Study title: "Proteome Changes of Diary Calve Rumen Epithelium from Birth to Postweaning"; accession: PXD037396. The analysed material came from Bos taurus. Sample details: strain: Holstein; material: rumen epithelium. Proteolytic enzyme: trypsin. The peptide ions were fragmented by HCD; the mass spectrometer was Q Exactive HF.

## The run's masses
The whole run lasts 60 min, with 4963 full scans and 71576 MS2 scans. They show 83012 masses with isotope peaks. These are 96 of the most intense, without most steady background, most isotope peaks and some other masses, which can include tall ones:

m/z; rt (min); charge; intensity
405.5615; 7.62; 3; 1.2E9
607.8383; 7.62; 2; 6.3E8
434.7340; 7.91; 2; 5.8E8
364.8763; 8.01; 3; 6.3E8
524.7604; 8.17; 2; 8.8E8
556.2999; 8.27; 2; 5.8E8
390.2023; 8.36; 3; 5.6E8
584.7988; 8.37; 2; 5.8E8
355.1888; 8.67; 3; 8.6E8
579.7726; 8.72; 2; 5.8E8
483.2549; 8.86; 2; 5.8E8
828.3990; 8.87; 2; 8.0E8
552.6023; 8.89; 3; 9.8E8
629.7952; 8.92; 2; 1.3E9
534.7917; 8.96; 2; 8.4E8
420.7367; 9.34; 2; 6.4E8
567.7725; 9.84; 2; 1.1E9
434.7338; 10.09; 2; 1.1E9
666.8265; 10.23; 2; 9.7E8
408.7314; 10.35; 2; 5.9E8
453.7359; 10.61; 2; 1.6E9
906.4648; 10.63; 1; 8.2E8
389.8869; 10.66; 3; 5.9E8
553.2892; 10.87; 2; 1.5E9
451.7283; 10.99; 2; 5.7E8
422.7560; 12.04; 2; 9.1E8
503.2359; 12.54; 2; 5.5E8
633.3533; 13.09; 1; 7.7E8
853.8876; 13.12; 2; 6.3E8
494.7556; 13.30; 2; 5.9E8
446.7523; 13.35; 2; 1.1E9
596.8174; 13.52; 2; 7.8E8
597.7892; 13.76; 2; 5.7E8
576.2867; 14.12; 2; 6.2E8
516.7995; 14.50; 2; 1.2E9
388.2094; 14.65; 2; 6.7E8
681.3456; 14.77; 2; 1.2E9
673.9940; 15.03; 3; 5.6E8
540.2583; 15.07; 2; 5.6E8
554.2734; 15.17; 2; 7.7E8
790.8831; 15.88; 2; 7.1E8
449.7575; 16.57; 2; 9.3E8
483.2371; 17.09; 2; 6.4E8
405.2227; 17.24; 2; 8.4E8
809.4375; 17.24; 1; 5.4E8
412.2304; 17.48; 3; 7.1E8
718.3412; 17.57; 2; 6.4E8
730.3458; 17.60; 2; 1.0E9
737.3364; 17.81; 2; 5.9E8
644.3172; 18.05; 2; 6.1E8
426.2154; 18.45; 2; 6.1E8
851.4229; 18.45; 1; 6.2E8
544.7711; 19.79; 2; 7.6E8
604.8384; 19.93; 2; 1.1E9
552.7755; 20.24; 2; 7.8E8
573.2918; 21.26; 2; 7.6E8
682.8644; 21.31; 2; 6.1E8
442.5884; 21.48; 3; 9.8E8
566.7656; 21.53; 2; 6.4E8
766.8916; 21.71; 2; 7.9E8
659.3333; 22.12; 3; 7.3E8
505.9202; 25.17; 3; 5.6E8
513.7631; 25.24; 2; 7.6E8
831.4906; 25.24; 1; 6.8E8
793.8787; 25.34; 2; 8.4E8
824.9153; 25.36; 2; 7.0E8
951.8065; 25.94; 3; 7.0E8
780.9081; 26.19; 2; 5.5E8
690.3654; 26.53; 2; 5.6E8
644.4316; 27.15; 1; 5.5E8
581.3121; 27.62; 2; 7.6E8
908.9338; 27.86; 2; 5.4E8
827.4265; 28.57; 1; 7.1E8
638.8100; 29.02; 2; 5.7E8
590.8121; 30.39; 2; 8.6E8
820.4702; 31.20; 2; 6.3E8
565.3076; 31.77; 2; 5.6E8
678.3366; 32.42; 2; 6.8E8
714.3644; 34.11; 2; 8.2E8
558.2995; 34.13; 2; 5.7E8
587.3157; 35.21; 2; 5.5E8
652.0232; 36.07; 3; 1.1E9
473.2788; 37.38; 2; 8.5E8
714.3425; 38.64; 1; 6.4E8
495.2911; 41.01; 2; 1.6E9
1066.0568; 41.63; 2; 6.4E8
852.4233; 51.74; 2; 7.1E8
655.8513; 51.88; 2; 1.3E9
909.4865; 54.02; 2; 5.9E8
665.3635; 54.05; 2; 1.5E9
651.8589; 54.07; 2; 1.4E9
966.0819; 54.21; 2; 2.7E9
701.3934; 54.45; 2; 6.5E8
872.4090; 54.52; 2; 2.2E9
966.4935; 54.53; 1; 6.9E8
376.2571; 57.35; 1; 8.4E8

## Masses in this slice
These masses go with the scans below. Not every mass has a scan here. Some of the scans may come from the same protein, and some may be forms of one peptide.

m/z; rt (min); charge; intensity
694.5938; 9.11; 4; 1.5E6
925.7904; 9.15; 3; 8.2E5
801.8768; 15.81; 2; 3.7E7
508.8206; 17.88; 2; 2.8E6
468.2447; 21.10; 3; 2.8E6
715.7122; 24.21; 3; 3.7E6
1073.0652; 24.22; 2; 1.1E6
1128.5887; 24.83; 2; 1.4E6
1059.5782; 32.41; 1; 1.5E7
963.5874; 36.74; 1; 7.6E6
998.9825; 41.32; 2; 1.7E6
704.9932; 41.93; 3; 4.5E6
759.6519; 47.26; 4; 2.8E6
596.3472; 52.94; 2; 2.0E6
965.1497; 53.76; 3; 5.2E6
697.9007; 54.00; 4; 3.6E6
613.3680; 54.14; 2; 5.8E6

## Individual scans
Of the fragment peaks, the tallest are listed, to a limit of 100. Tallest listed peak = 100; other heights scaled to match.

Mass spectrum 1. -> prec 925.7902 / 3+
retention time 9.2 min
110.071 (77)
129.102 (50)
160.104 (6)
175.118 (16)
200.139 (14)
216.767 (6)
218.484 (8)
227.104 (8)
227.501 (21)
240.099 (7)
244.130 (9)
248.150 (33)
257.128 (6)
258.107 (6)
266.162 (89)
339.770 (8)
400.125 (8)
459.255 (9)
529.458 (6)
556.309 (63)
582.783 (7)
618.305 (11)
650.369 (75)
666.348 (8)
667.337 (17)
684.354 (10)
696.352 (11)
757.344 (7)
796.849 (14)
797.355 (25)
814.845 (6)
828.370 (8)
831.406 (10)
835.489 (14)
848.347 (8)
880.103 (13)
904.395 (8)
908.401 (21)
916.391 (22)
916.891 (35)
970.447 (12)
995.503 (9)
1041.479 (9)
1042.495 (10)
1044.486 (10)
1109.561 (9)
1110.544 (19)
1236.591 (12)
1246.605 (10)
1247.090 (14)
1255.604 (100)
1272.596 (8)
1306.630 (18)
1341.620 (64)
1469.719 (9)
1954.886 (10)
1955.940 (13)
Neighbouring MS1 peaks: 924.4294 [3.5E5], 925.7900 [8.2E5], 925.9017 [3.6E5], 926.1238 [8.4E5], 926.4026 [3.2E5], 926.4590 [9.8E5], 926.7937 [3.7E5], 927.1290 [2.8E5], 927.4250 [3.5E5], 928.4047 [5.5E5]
Annotated peaks: y5 = 459.26 | y6 = 556.31 | y11 = 1044.49 | y14 = 1341.62 | y15 = 1469.72 | y26^2 = 1255.60 | y27^3 = 880.10 | b2 = 266.16 | b11^2 = 582.78 | b12^2 = 618.31 | b13 = 1306.63 | b22^2 = 1110.54 | y1-18 = 129.10 | y7-18 = 666.35 | y7-17 = 667.34 | y26-18^2 = 1246.61 | y26-17^2 = 1247.09 | b2-18 = 248.15 | internal AK = 200.14 | internal PE = 227.10 | internal QE-18 = 240.10 | internal QE = 258.11 | imm(H) = 110.07
Candidate: HKPEATTQEAAAAKPEATSGDQPPSAGK
Chance of being right: 90%
Also possible: -
From: MYB binding protein 1a (MYBBP1A, E1BKX3)

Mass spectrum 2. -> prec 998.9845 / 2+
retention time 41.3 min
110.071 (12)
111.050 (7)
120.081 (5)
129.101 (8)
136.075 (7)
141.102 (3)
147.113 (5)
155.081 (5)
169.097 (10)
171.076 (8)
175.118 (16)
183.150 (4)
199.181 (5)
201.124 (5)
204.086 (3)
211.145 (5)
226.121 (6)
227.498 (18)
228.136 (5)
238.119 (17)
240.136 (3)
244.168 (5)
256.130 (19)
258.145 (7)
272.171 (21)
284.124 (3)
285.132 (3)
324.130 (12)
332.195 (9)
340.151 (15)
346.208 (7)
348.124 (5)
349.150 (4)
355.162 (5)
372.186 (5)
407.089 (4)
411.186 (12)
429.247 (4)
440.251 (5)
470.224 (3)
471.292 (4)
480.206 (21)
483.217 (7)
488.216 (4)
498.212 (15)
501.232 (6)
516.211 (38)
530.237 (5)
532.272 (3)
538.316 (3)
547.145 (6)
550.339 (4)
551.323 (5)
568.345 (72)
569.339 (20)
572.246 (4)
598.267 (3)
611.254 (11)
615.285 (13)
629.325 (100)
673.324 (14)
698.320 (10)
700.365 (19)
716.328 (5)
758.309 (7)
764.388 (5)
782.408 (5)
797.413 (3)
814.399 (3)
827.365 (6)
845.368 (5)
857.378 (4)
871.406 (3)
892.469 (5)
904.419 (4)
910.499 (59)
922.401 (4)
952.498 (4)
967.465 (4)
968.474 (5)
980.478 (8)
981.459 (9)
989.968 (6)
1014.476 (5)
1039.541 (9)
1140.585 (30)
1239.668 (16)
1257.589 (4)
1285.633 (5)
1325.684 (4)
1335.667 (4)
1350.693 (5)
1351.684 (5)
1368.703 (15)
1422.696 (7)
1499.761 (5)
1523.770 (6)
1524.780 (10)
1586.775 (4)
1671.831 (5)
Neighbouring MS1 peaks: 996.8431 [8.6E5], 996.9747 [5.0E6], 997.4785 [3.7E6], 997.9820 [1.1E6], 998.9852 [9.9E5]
Annotated peaks: y1 = 147.11 | y3 = 346.21 | y5 = 532.27 | y6 = 629.33 | y7 = 700.37 | y9 = 910.50 | y10 = 1039.54 | y11 = 1140.59 | y12 = 1239.67 | y13 = 1368.70 | y14 = 1499.76 | y15 = 1586.78 | b3 = 340.15 | b4 = 411.19 | b5 = 498.21 | b7 = 758.31 | b8 = 857.38 | y1-18 = 129.10 | y2-17 = 258.15 | y13-18 = 1350.69 | y13-17 = 1351.68 | b5-18 = 480.21 | b6-18 = 611.25 | a5 = 470.22 | parent-18^2 = 989.97 | internal APG = 226.12 | internal PAS-18 = 238.12 | internal PAS = 256.13 | internal PGE = 284.12 | internal SME = 348.12 | internal APGE = 355.16 | internal PGEAQ = 483.22 | internal PASME = 516.21
Candidate: (+42.01)-AEPASMEVTEPLAPGEAQK
Chance of being right: 99%
Also possible: -
From: MYB binding protein 1a (MYBBP1A, E1BKX3)

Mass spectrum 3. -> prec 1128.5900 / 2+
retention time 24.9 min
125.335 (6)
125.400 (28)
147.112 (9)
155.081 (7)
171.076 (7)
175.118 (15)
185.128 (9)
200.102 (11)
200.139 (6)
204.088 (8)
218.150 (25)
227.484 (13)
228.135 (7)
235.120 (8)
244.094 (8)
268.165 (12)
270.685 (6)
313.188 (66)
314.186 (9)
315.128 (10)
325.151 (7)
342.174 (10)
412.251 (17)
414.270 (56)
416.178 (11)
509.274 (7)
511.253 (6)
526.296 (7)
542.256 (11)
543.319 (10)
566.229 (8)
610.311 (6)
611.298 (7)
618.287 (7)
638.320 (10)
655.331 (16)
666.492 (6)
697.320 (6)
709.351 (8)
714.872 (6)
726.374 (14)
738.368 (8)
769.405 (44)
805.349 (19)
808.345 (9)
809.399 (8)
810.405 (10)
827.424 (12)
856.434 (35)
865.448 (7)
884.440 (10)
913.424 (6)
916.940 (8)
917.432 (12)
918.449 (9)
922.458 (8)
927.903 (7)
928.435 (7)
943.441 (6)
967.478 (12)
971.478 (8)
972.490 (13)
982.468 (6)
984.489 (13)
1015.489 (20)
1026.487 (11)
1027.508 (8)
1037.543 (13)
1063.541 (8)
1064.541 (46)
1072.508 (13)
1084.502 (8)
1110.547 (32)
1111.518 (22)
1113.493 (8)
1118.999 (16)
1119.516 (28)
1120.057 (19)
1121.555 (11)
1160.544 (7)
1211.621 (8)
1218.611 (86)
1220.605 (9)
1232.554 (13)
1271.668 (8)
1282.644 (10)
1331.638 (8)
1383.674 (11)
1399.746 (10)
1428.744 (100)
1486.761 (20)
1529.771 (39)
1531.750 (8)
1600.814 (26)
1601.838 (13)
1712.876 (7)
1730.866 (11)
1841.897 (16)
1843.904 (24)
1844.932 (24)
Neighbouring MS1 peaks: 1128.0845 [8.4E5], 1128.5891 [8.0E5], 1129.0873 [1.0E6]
Annotated peaks: y1 = 147.11 | y2 = 218.15 | y4 = 414.27 | y5 = 543.32 | y7 = 769.41 | y8 = 856.43 | y9 = 984.49 | y10 = 1121.56 | y11 = 1218.61 | y13 = 1428.74 | y13^2 = 714.87 | y14 = 1529.77 | y15 = 1600.81 | y16^2 = 865.45 | y17 = 1843.90 | y17^2 = 922.46 | b2 = 185.13 | b3 = 313.19 | b4 = 412.25 | b5 = 526.30 | b6 = 655.33 | b7 = 726.37 | b8 = 827.42 | b10 = 1037.54 | b12 = 1271.67 | b13 = 1399.75 | b14 = 1486.76 | b16 = 1712.88 | b17 = 1841.90 | y2-18 = 200.14 | y9-17 = 967.48 | y19-17^2 = 1027.51 | b5-17 = 509.27 | b6-17 = 638.32 | b7-17 = 709.35 | b8-18 = 809.40 | b8-17 = 810.41 | internal AQ = 200.10 | internal QV = 228.14 | internal PH = 235.12 | internal NE = 244.09 | internal PVA = 268.17 | internal NEA = 315.13 | internal QVN = 342.17 | internal NEAT = 416.18
Candidate: LAQVNEATPLPHQSPEEPVAK as its M+1 isotope
Chance of being right: 99%
Also possible: -
From: MYB binding protein 1a (MYBBP1A, E1BKX3)

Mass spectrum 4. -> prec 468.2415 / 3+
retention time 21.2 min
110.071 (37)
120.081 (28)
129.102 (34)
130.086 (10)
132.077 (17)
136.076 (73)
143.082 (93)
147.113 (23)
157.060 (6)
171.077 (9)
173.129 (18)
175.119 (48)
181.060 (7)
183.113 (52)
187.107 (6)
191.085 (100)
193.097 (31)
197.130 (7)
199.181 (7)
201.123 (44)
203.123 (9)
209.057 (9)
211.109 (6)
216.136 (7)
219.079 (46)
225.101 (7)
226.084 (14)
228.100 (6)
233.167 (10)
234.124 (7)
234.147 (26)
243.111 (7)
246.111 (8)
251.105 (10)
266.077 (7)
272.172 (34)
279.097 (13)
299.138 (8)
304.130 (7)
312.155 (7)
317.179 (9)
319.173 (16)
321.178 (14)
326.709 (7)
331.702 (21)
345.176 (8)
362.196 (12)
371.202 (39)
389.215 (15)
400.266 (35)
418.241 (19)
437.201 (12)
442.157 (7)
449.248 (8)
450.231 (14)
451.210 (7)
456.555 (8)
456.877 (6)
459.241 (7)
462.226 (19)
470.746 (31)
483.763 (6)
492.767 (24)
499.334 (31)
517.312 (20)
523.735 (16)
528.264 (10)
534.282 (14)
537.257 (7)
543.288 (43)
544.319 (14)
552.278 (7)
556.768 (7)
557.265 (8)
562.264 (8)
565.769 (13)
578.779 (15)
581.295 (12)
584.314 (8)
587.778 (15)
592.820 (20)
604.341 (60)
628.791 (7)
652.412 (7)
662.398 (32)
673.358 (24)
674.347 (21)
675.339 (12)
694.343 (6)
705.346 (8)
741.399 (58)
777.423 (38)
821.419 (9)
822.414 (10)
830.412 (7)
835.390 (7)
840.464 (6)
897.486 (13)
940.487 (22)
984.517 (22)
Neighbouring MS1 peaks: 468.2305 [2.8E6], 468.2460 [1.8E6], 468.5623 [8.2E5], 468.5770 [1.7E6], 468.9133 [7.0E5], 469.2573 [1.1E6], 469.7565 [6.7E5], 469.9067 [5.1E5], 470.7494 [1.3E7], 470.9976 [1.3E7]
Annotated peaks: y1 = 175.12 | y3 = 319.17 | y4 = 418.24 | y5 = 517.31 | y6 = 604.34 | y7 = 741.40 | y7^2 = 371.20 | y8 = 840.46 | y9 = 897.49 | y9^2 = 449.25 | y10 = 984.52 | y10^2 = 492.77 | y11^2 = 543.29 | y12^2 = 592.82 | b2 = 219.08 | y7-18^2 = 362.20 | y10-18^2 = 483.76 | y11-18^2 = 534.28 | y12-17^2 = 584.31 | a2 = 191.09 | internal VTSG = 345.18 | imm(H) = 110.07
Candidate: SMVTSGVHSVVGSR
Chance of being right: 99%
Also possible: -
From: Perilipin (PLIN3, Q3SX32)
Probable co-eluting peptide: NQGYYDYVKPR/3 at m/z 468.23, with y2 = 272.17 | y3 = 400.27 | y4 = 499.33 | y5 = 662.40 | y6 = 777.42 | y7 = 940.49

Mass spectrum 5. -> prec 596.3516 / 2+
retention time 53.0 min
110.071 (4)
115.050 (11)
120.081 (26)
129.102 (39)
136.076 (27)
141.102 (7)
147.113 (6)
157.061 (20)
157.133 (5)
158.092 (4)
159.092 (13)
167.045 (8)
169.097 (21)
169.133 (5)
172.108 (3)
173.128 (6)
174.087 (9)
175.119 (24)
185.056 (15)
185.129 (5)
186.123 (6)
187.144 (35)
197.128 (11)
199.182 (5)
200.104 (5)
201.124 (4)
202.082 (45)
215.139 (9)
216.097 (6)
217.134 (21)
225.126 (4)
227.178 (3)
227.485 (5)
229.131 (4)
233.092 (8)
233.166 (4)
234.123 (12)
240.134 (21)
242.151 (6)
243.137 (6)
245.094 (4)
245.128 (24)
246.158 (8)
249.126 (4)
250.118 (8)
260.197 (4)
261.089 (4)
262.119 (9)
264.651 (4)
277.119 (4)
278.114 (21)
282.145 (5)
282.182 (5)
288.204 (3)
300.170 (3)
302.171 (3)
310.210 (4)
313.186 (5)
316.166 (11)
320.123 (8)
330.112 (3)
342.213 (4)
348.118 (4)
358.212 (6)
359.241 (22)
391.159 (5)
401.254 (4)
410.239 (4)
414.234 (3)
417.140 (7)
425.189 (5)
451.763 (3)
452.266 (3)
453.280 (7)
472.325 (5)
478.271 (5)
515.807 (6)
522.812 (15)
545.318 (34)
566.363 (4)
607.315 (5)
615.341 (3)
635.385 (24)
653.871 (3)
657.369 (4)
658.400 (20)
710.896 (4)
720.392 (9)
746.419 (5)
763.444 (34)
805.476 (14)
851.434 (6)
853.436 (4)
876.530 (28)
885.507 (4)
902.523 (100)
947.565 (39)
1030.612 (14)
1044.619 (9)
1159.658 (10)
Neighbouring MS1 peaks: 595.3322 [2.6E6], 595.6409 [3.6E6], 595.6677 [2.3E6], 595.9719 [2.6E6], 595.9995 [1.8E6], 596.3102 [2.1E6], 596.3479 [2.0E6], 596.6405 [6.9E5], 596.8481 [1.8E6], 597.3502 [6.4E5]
Annotated peaks: y1 = 175.12 | y2 = 288.20 | y3 = 359.24 | y4 = 472.33 | y5 = 635.39 | y6 = 763.44 | y7 = 876.53 | y8 = 947.57 | y9 = 1044.62 | y9^2 = 522.81 | b2 = 245.13 | b3 = 316.17 | y1-17 = 158.09 | y3-17 = 342.21 | y6-17 = 746.42 | a2 = 217.13 | internal PAL = 282.18 | internal ALQ = 313.19 | internal PALQ = 410.24 | imm(F) = 120.08 | imm(Y) = 136.08
Candidate: FPALQYLALR
Chance of being right: 99%
Also possible: -
From: Monocyte differentiation antigen CD14 (CD14, Q95122)

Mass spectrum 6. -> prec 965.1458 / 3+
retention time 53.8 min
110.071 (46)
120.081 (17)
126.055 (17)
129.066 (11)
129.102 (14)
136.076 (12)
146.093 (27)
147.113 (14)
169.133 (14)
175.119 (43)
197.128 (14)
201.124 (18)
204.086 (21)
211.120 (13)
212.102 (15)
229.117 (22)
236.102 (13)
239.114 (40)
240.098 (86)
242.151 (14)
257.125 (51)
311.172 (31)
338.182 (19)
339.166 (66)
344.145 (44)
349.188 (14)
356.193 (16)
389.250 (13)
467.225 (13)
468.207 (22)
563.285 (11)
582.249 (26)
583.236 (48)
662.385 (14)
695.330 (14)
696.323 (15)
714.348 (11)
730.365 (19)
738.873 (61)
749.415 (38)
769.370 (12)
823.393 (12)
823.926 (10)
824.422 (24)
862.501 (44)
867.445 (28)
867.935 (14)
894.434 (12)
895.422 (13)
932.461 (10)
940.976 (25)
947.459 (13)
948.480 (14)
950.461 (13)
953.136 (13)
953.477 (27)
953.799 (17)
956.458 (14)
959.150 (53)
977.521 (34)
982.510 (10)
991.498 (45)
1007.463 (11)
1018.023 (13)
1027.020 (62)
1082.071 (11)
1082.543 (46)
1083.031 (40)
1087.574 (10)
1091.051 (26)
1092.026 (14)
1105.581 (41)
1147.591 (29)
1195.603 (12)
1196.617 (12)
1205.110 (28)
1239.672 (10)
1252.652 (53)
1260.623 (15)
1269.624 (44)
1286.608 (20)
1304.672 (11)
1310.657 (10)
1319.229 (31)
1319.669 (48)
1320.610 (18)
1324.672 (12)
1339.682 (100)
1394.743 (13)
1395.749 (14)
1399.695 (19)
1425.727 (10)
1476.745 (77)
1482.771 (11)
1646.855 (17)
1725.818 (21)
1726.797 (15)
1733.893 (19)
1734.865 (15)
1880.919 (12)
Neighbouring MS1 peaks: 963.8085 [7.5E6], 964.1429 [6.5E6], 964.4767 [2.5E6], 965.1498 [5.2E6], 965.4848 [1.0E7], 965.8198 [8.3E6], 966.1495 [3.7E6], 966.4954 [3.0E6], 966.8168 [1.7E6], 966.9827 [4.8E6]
Annotated peaks: y1 = 175.12 | y3 = 389.25 | y6 = 662.39 | y7 = 749.42 | y8 = 862.50 | y9 = 977.52 | y10 = 1105.58 | y11 = 1252.65 | y12 = 1339.68 | y13 = 1476.75 | y13^2 = 738.87 | y15 = 1646.86 | y15^2 = 823.93 | y16 = 1733.89 | y16^2 = 867.45 | y17^2 = 940.98 | y18^2 = 991.50 | y19^2 = 1027.02 | y20^2 = 1091.05 | y21^2 = 1147.59 | y22^2 = 1205.11 | y23^2 = 1269.62 | b2 = 257.13 | b3 = 356.19 | y10-18 = 1087.57 | y13-17^2 = 730.37 | y17-17^2 = 932.46 | y18-18^2 = 982.51 | y19-18^2 = 1018.02 | y20-17^2 = 1082.54 | y23-18^2 = 1260.62 | y24-17^2 = 1310.66 | b2-18 = 239.11 | b2-17 = 240.10 | b3-18 = 338.18 | b3-17 = 339.17 | b4-18 = 467.23 | b4-17 = 468.21 | b5-18 = 582.25 | b5-17 = 583.24 | b6-18 = 695.33 | b6-17 = 696.32 | b7-18 = 823.39 | b8-18 = 894.43 | b8-17 = 895.42 | b12-18 = 1286.61 | b13-18 = 1399.70 | b14-17^2 = 769.37 | b18-18^2 = 1007.46 | parent-18^3 = 959.15 | internal LS = 201.12 | internal VE = 229.12 | internal LQ = 242.15 | internal VED = 344.15 | imm(H) = 110.07 | imm(F) = 120.08
Candidate: QQVEDLQATFSGIHSFQDLSSSVLTR
Chance of being right: 99%
Also possible: -
From: Perilipin (PLIN3, Q3SX32)

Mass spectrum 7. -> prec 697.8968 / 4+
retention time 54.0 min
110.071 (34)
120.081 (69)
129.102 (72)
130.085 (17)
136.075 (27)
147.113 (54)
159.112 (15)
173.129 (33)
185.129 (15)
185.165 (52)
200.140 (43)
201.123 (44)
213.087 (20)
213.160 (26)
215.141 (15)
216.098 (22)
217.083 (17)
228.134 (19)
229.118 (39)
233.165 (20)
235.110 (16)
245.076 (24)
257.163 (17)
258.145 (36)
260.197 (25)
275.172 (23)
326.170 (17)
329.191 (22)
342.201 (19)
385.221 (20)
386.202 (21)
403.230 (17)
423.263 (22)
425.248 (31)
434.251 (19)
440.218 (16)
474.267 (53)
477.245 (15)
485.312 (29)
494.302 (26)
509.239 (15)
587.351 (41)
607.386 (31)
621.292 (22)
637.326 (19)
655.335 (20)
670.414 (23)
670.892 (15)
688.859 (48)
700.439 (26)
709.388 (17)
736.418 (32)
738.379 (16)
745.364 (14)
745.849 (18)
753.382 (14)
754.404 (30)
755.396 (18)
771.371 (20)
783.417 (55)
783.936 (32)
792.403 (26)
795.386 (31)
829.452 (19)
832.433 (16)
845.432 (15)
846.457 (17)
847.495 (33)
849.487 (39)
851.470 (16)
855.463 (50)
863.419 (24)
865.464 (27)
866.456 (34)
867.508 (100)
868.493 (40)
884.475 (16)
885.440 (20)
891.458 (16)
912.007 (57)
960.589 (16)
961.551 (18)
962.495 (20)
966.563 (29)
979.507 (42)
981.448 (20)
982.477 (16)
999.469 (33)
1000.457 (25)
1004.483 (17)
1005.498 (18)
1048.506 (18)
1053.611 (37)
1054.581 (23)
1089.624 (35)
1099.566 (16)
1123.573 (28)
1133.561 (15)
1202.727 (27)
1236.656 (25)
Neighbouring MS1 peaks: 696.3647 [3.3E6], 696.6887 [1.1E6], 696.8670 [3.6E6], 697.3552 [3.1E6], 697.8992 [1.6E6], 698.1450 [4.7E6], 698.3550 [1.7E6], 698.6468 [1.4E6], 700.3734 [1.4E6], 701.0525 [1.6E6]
Annotated peaks: y1 = 147.11 | y2 = 275.17 | y3 = 403.23 | y4 = 474.27 | y5 = 587.35 | y6 = 700.44 | y8 = 960.59 | y9 = 1089.62 | y15^2 = 855.46 | y16^2 = 912.01 | y17^2 = 961.55 | b2 = 213.16 | b8^2 = 434.25 | b9 = 966.56 | y1-18 = 129.10 | y1-17 = 130.09 | y2-18 = 257.16 | y2-17 = 258.15 | y3-18 = 385.22 | y3-17 = 386.20 | y15-18^2 = 846.46 | b8-18 = 849.49 | b8-18^2 = 425.25 | a2 = 185.17 | internal PDL = 326.17 | internal PDLN = 440.22 | internal PEHL = 477.25 | internal EHLE = 509.24 | imm(H) = 110.07 | imm(F) = 120.08
Candidate: VLKPDLNSVLGSPEHLELFLLAQQK
Chance of being right: 99%
Also possible: -
From: MYB binding protein 1a (MYBBP1A, E1BKX3)

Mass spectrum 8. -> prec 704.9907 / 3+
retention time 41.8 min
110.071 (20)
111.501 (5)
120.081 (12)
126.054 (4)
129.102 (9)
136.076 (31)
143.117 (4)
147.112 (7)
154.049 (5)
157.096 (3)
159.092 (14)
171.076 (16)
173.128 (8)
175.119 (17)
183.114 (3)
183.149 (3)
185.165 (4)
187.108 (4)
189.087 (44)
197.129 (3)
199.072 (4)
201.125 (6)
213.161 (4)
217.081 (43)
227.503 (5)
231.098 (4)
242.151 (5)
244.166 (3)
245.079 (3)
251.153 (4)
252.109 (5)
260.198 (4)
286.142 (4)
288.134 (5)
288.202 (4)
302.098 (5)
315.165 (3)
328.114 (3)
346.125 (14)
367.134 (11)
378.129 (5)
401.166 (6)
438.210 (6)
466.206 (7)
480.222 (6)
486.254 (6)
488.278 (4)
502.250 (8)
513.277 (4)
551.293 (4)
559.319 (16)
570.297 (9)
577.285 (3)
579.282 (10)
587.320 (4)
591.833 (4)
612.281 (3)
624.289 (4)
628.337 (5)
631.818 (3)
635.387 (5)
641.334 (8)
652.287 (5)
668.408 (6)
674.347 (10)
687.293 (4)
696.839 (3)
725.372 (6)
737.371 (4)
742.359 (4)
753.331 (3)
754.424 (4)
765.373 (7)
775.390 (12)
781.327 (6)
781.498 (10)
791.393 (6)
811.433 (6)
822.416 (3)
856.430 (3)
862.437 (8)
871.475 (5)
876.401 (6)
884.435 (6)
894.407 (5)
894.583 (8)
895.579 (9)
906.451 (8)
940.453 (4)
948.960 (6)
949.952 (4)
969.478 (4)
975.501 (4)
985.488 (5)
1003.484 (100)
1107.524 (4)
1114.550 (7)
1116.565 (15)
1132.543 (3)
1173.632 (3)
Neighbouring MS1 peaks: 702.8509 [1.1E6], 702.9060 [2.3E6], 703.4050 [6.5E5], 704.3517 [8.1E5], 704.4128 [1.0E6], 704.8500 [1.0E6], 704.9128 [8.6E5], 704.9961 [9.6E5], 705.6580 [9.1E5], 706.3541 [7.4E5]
Annotated peaks: y1 = 175.12 | y4 = 488.28 | y5 = 559.32 | y6 = 674.35 | y7 = 775.39 | y8 = 906.45 | y9 = 1003.48 | y9^2 = 502.25 | y10 = 1116.57 | y14^2 = 791.39 | y15^2 = 884.44 | y16^2 = 948.96 | b2 = 217.08 | b3 = 346.13 | y9-18 = 985.49 | y16-17^2 = 940.45 | b2-18 = 199.07 | b3-18 = 328.11 | a2 = 189.09 | internal NH = 252.11 | internal DNH = 367.13 | internal VDNH = 466.21 | internal DNHL = 480.22 | imm(H) = 110.07 | imm(W) = 159.09
Candidate: SEEWVDNHLPMTDAELAR
Chance of being right: 99%
Also possible: -
From: Perilipin (PLIN3, Q3SX32)

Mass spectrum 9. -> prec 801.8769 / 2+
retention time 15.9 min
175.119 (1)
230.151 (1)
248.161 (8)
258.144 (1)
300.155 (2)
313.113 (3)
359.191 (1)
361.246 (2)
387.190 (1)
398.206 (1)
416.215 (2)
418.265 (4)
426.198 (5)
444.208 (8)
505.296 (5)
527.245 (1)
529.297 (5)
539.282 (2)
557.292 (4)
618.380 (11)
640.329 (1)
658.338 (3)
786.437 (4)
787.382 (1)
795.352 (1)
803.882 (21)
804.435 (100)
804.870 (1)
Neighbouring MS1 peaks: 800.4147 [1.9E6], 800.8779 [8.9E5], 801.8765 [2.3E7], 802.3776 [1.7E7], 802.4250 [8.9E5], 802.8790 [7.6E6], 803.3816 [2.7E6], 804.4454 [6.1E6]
Annotated peaks: none
Candidate: no confident match

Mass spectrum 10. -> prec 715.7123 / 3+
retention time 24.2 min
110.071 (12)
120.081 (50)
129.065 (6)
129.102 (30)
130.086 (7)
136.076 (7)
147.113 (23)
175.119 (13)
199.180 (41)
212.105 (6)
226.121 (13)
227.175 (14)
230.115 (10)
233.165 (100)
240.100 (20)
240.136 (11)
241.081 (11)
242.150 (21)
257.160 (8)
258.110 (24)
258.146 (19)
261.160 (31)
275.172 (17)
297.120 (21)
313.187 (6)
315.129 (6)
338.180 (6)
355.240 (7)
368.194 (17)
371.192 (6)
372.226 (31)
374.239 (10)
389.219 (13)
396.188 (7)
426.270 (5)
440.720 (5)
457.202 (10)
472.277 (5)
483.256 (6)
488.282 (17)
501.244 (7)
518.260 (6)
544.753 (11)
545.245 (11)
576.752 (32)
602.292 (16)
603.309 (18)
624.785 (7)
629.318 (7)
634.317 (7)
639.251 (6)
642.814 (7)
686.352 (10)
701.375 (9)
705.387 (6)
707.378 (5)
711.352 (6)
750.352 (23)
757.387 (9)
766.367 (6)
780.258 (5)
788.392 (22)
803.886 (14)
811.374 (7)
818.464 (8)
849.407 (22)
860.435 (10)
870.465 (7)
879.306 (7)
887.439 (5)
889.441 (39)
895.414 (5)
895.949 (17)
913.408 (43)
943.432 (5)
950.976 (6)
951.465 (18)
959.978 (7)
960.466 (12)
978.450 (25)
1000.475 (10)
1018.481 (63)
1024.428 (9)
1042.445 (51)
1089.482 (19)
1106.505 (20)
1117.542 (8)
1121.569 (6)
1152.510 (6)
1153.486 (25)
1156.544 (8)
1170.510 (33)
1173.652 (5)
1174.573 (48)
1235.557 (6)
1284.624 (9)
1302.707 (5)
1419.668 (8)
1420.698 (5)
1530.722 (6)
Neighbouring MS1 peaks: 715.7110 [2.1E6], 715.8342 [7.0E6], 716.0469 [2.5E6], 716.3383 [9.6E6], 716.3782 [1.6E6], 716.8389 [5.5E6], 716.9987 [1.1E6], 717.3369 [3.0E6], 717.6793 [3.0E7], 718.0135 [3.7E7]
Annotated peaks: y1 = 147.11 | y2 = 275.17 | y3 = 372.23 | y5 = 629.32 | y6 = 757.39 | y7 = 870.47 | y9 = 1121.57 | y10 = 1284.62 | y10^2 = 642.81 | y11^2 = 711.35 | y13^2 = 803.89 | y14^2 = 860.44 | y15^2 = 895.95 | y16^2 = 959.98 | b2 = 227.18 | b3 = 355.24 | b4 = 426.27 | b15^2 = 887.44 | y1-18 = 129.10 | y1-17 = 130.09 | y2-18 = 257.16 | y2-17 = 258.15 | y4-17 = 483.26 | y10-17^2 = 634.32 | y12-18^2 = 766.37 | y16-18^2 = 950.98 | y16-17^2 = 951.47 | b12-17^2 = 686.35 | a2 = 199.18 | internal ALG = 242.15 | internal LQA = 313.19 | internal LQE = 371.19 | imm(H) = 110.07 | imm(Y) = 136.08
Candidate: LLQALGQHYNHLQEQPQK
Chance of being right: 99%
Also possible: -
From: MYB binding protein 1a (MYBBP1A, E1BKX3)
Probable co-eluting peptide: FLQEYM(+15.99)DNVQK/2 at m/z 715.83, with b2 = 261.16 | y3 = 374.24 | b3 = 389.22 | y4 = 488.28 | b4 = 518.26 | y5 = 603.31 | y7 = 913.41 | y8 = 1042.45 | y9 = 1170.51

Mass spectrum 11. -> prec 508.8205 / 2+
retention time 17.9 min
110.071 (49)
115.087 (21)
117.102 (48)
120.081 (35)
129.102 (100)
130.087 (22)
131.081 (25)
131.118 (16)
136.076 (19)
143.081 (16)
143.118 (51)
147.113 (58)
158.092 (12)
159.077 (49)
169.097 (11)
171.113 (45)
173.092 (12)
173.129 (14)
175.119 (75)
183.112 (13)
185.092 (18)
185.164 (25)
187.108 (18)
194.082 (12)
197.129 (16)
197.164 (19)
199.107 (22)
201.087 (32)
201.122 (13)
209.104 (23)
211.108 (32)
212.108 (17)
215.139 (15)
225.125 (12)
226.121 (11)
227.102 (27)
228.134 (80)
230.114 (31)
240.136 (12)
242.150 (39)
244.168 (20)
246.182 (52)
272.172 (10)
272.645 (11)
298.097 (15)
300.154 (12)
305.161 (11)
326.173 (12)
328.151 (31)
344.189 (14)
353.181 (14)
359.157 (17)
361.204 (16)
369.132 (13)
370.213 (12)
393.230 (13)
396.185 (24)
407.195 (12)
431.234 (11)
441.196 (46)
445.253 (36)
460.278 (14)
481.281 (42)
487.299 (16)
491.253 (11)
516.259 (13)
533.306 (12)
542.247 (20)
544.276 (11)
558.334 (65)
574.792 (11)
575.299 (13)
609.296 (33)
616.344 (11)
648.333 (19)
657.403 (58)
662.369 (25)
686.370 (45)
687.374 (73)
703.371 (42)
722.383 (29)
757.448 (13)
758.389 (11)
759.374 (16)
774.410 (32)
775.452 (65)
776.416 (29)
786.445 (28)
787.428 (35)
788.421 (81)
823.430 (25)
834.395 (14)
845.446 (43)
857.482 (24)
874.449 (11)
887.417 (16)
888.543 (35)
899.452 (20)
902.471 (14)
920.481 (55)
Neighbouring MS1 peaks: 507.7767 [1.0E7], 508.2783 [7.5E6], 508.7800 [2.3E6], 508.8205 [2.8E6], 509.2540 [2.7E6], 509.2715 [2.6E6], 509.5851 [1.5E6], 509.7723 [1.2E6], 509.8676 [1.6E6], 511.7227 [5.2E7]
Annotated peaks: y1 = 147.11 | y6 = 662.37 | y7 = 775.45 | y8 = 888.54 | b7 = 757.45 | y1-18 = 129.10 | y1-17 = 130.09
Candidate: KLLTEATLK
Chance of being right: 80%
Also possible: anything else (confidence 20%)
From: Phenylalanine--tRNA ligase alpha subunit (FARSA, A7MBD4), if the peptide is right
Probable co-eluting peptide: VC(+57.02)HAHPTLSEAFR/3 at m/z 508.92, with y1 = 175.12 | y5 = 609.30 | y6 = 722.38 | y7 = 823.43 | y8 = 920.48

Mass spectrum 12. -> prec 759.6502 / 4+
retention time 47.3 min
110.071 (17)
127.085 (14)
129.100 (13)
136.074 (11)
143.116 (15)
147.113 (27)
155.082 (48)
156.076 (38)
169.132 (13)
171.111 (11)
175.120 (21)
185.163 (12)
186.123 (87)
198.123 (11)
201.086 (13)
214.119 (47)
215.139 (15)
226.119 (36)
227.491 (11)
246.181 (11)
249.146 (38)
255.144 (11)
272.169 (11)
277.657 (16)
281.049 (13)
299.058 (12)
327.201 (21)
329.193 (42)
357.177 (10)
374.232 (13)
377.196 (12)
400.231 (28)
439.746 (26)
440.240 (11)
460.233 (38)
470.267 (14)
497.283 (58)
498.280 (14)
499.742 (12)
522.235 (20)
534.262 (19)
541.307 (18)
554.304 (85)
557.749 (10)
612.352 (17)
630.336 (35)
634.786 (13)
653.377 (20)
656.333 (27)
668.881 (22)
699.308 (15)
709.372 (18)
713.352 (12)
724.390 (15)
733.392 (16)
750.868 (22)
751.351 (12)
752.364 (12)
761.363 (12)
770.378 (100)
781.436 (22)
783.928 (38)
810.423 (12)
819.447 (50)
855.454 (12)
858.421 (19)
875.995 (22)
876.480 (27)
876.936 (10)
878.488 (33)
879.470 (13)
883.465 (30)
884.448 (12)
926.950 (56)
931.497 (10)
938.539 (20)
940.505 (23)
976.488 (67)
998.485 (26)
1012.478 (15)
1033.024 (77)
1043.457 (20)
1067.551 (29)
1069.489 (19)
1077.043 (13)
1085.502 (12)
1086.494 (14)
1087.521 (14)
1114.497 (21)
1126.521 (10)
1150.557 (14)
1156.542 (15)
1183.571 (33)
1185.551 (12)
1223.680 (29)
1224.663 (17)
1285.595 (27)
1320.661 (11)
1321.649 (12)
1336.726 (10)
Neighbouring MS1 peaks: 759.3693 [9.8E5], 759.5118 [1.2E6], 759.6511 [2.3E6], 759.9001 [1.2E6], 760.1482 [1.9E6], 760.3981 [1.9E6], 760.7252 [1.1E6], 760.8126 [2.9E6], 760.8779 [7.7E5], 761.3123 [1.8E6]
Annotated peaks: y1 = 147.11 | y2 = 246.18 | y9 = 938.54 | y12 = 1223.68 | y12^2 = 612.35 | y13^2 = 668.88 | y14^2 = 733.39 | y15^2 = 783.93 | y16^2 = 819.45 | y17^2 = 876.00 | y18^2 = 940.51 | y21^2 = 1077.04 | b4 = 470.27 | b5 = 541.31 | b6 = 656.33 | b7 = 713.35 | b7^2 = 357.18 | b8 = 770.38 | b9 = 883.47 | b10 = 998.49 | b10^2 = 499.74 | b11 = 1085.50 | b12 = 1156.54 | b13 = 1285.60 | y1-18 = 129.10 | y14-18^2 = 724.39 | y18-18^2 = 931.50 | b2-17^2 = 127.09 | b8-18 = 752.36 | b11-18^2 = 534.26 | b13-17^2 = 634.79 | b19-17^2 = 926.95 | b20-17^2 = 976.49 | internal VVGA = 327.20 | imm(H) = 110.07
Candidate: RLEAADGGLDSAELATELGVEHQTVVGAVK
Chance of being right: 99%
Also possible: -
From: Phenylalanine--tRNA ligase alpha subunit (FARSA, A7MBD4)

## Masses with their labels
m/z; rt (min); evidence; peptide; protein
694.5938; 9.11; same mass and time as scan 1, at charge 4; HKPEATTQEAAAAKPEATSGDQPPSAGK; MYBBP1A
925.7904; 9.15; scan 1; HKPEATTQEAAAAKPEATSGDQPPSAGK; MYBBP1A
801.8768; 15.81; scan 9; unknown; -
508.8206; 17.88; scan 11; KLLTEATLK (uncertain); FARSA, if the peptide is right
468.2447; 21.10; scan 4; SMVTSGVHSVVGSR; PLIN3
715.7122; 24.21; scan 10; LLQALGQHYNHLQEQPQK; MYBBP1A
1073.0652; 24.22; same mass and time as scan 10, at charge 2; LLQALGQHYNHLQEQPQK; MYBBP1A
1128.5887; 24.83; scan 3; LAQVNEATPLPHQSPEEPVAK as its M+1 isotope; MYBBP1A
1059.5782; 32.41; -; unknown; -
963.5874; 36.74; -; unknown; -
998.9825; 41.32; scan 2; (+42.01)-AEPASMEVTEPLAPGEAQK; MYBBP1A
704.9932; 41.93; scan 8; SEEWVDNHLPMTDAELAR; PLIN3
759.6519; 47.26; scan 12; RLEAADGGLDSAELATELGVEHQTVVGAVK; FARSA
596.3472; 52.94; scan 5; FPALQYLALR; CD14
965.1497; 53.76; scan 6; QQVEDLQATFSGIHSFQDLSSSVLTR; PLIN3
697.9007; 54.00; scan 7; VLKPDLNSVLGSPEHLELFLLAQQK; MYBBP1A
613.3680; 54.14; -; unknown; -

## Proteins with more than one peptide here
- Scans 1, 2, 3, 7 and 10: 5 peptides of MYB binding protein 1a (MYBBP1A, E1BKX3). These scans cover residues 2-20, 166-183, 204-228, 1201-1228 and 1281-1301 of its 1353 residues.
- Scans 4, 6 and 8: 3 peptides of Perilipin (PLIN3, Q3SX32). These scans cover residues 171-184, 200-217 and 368-393 of its 438 residues.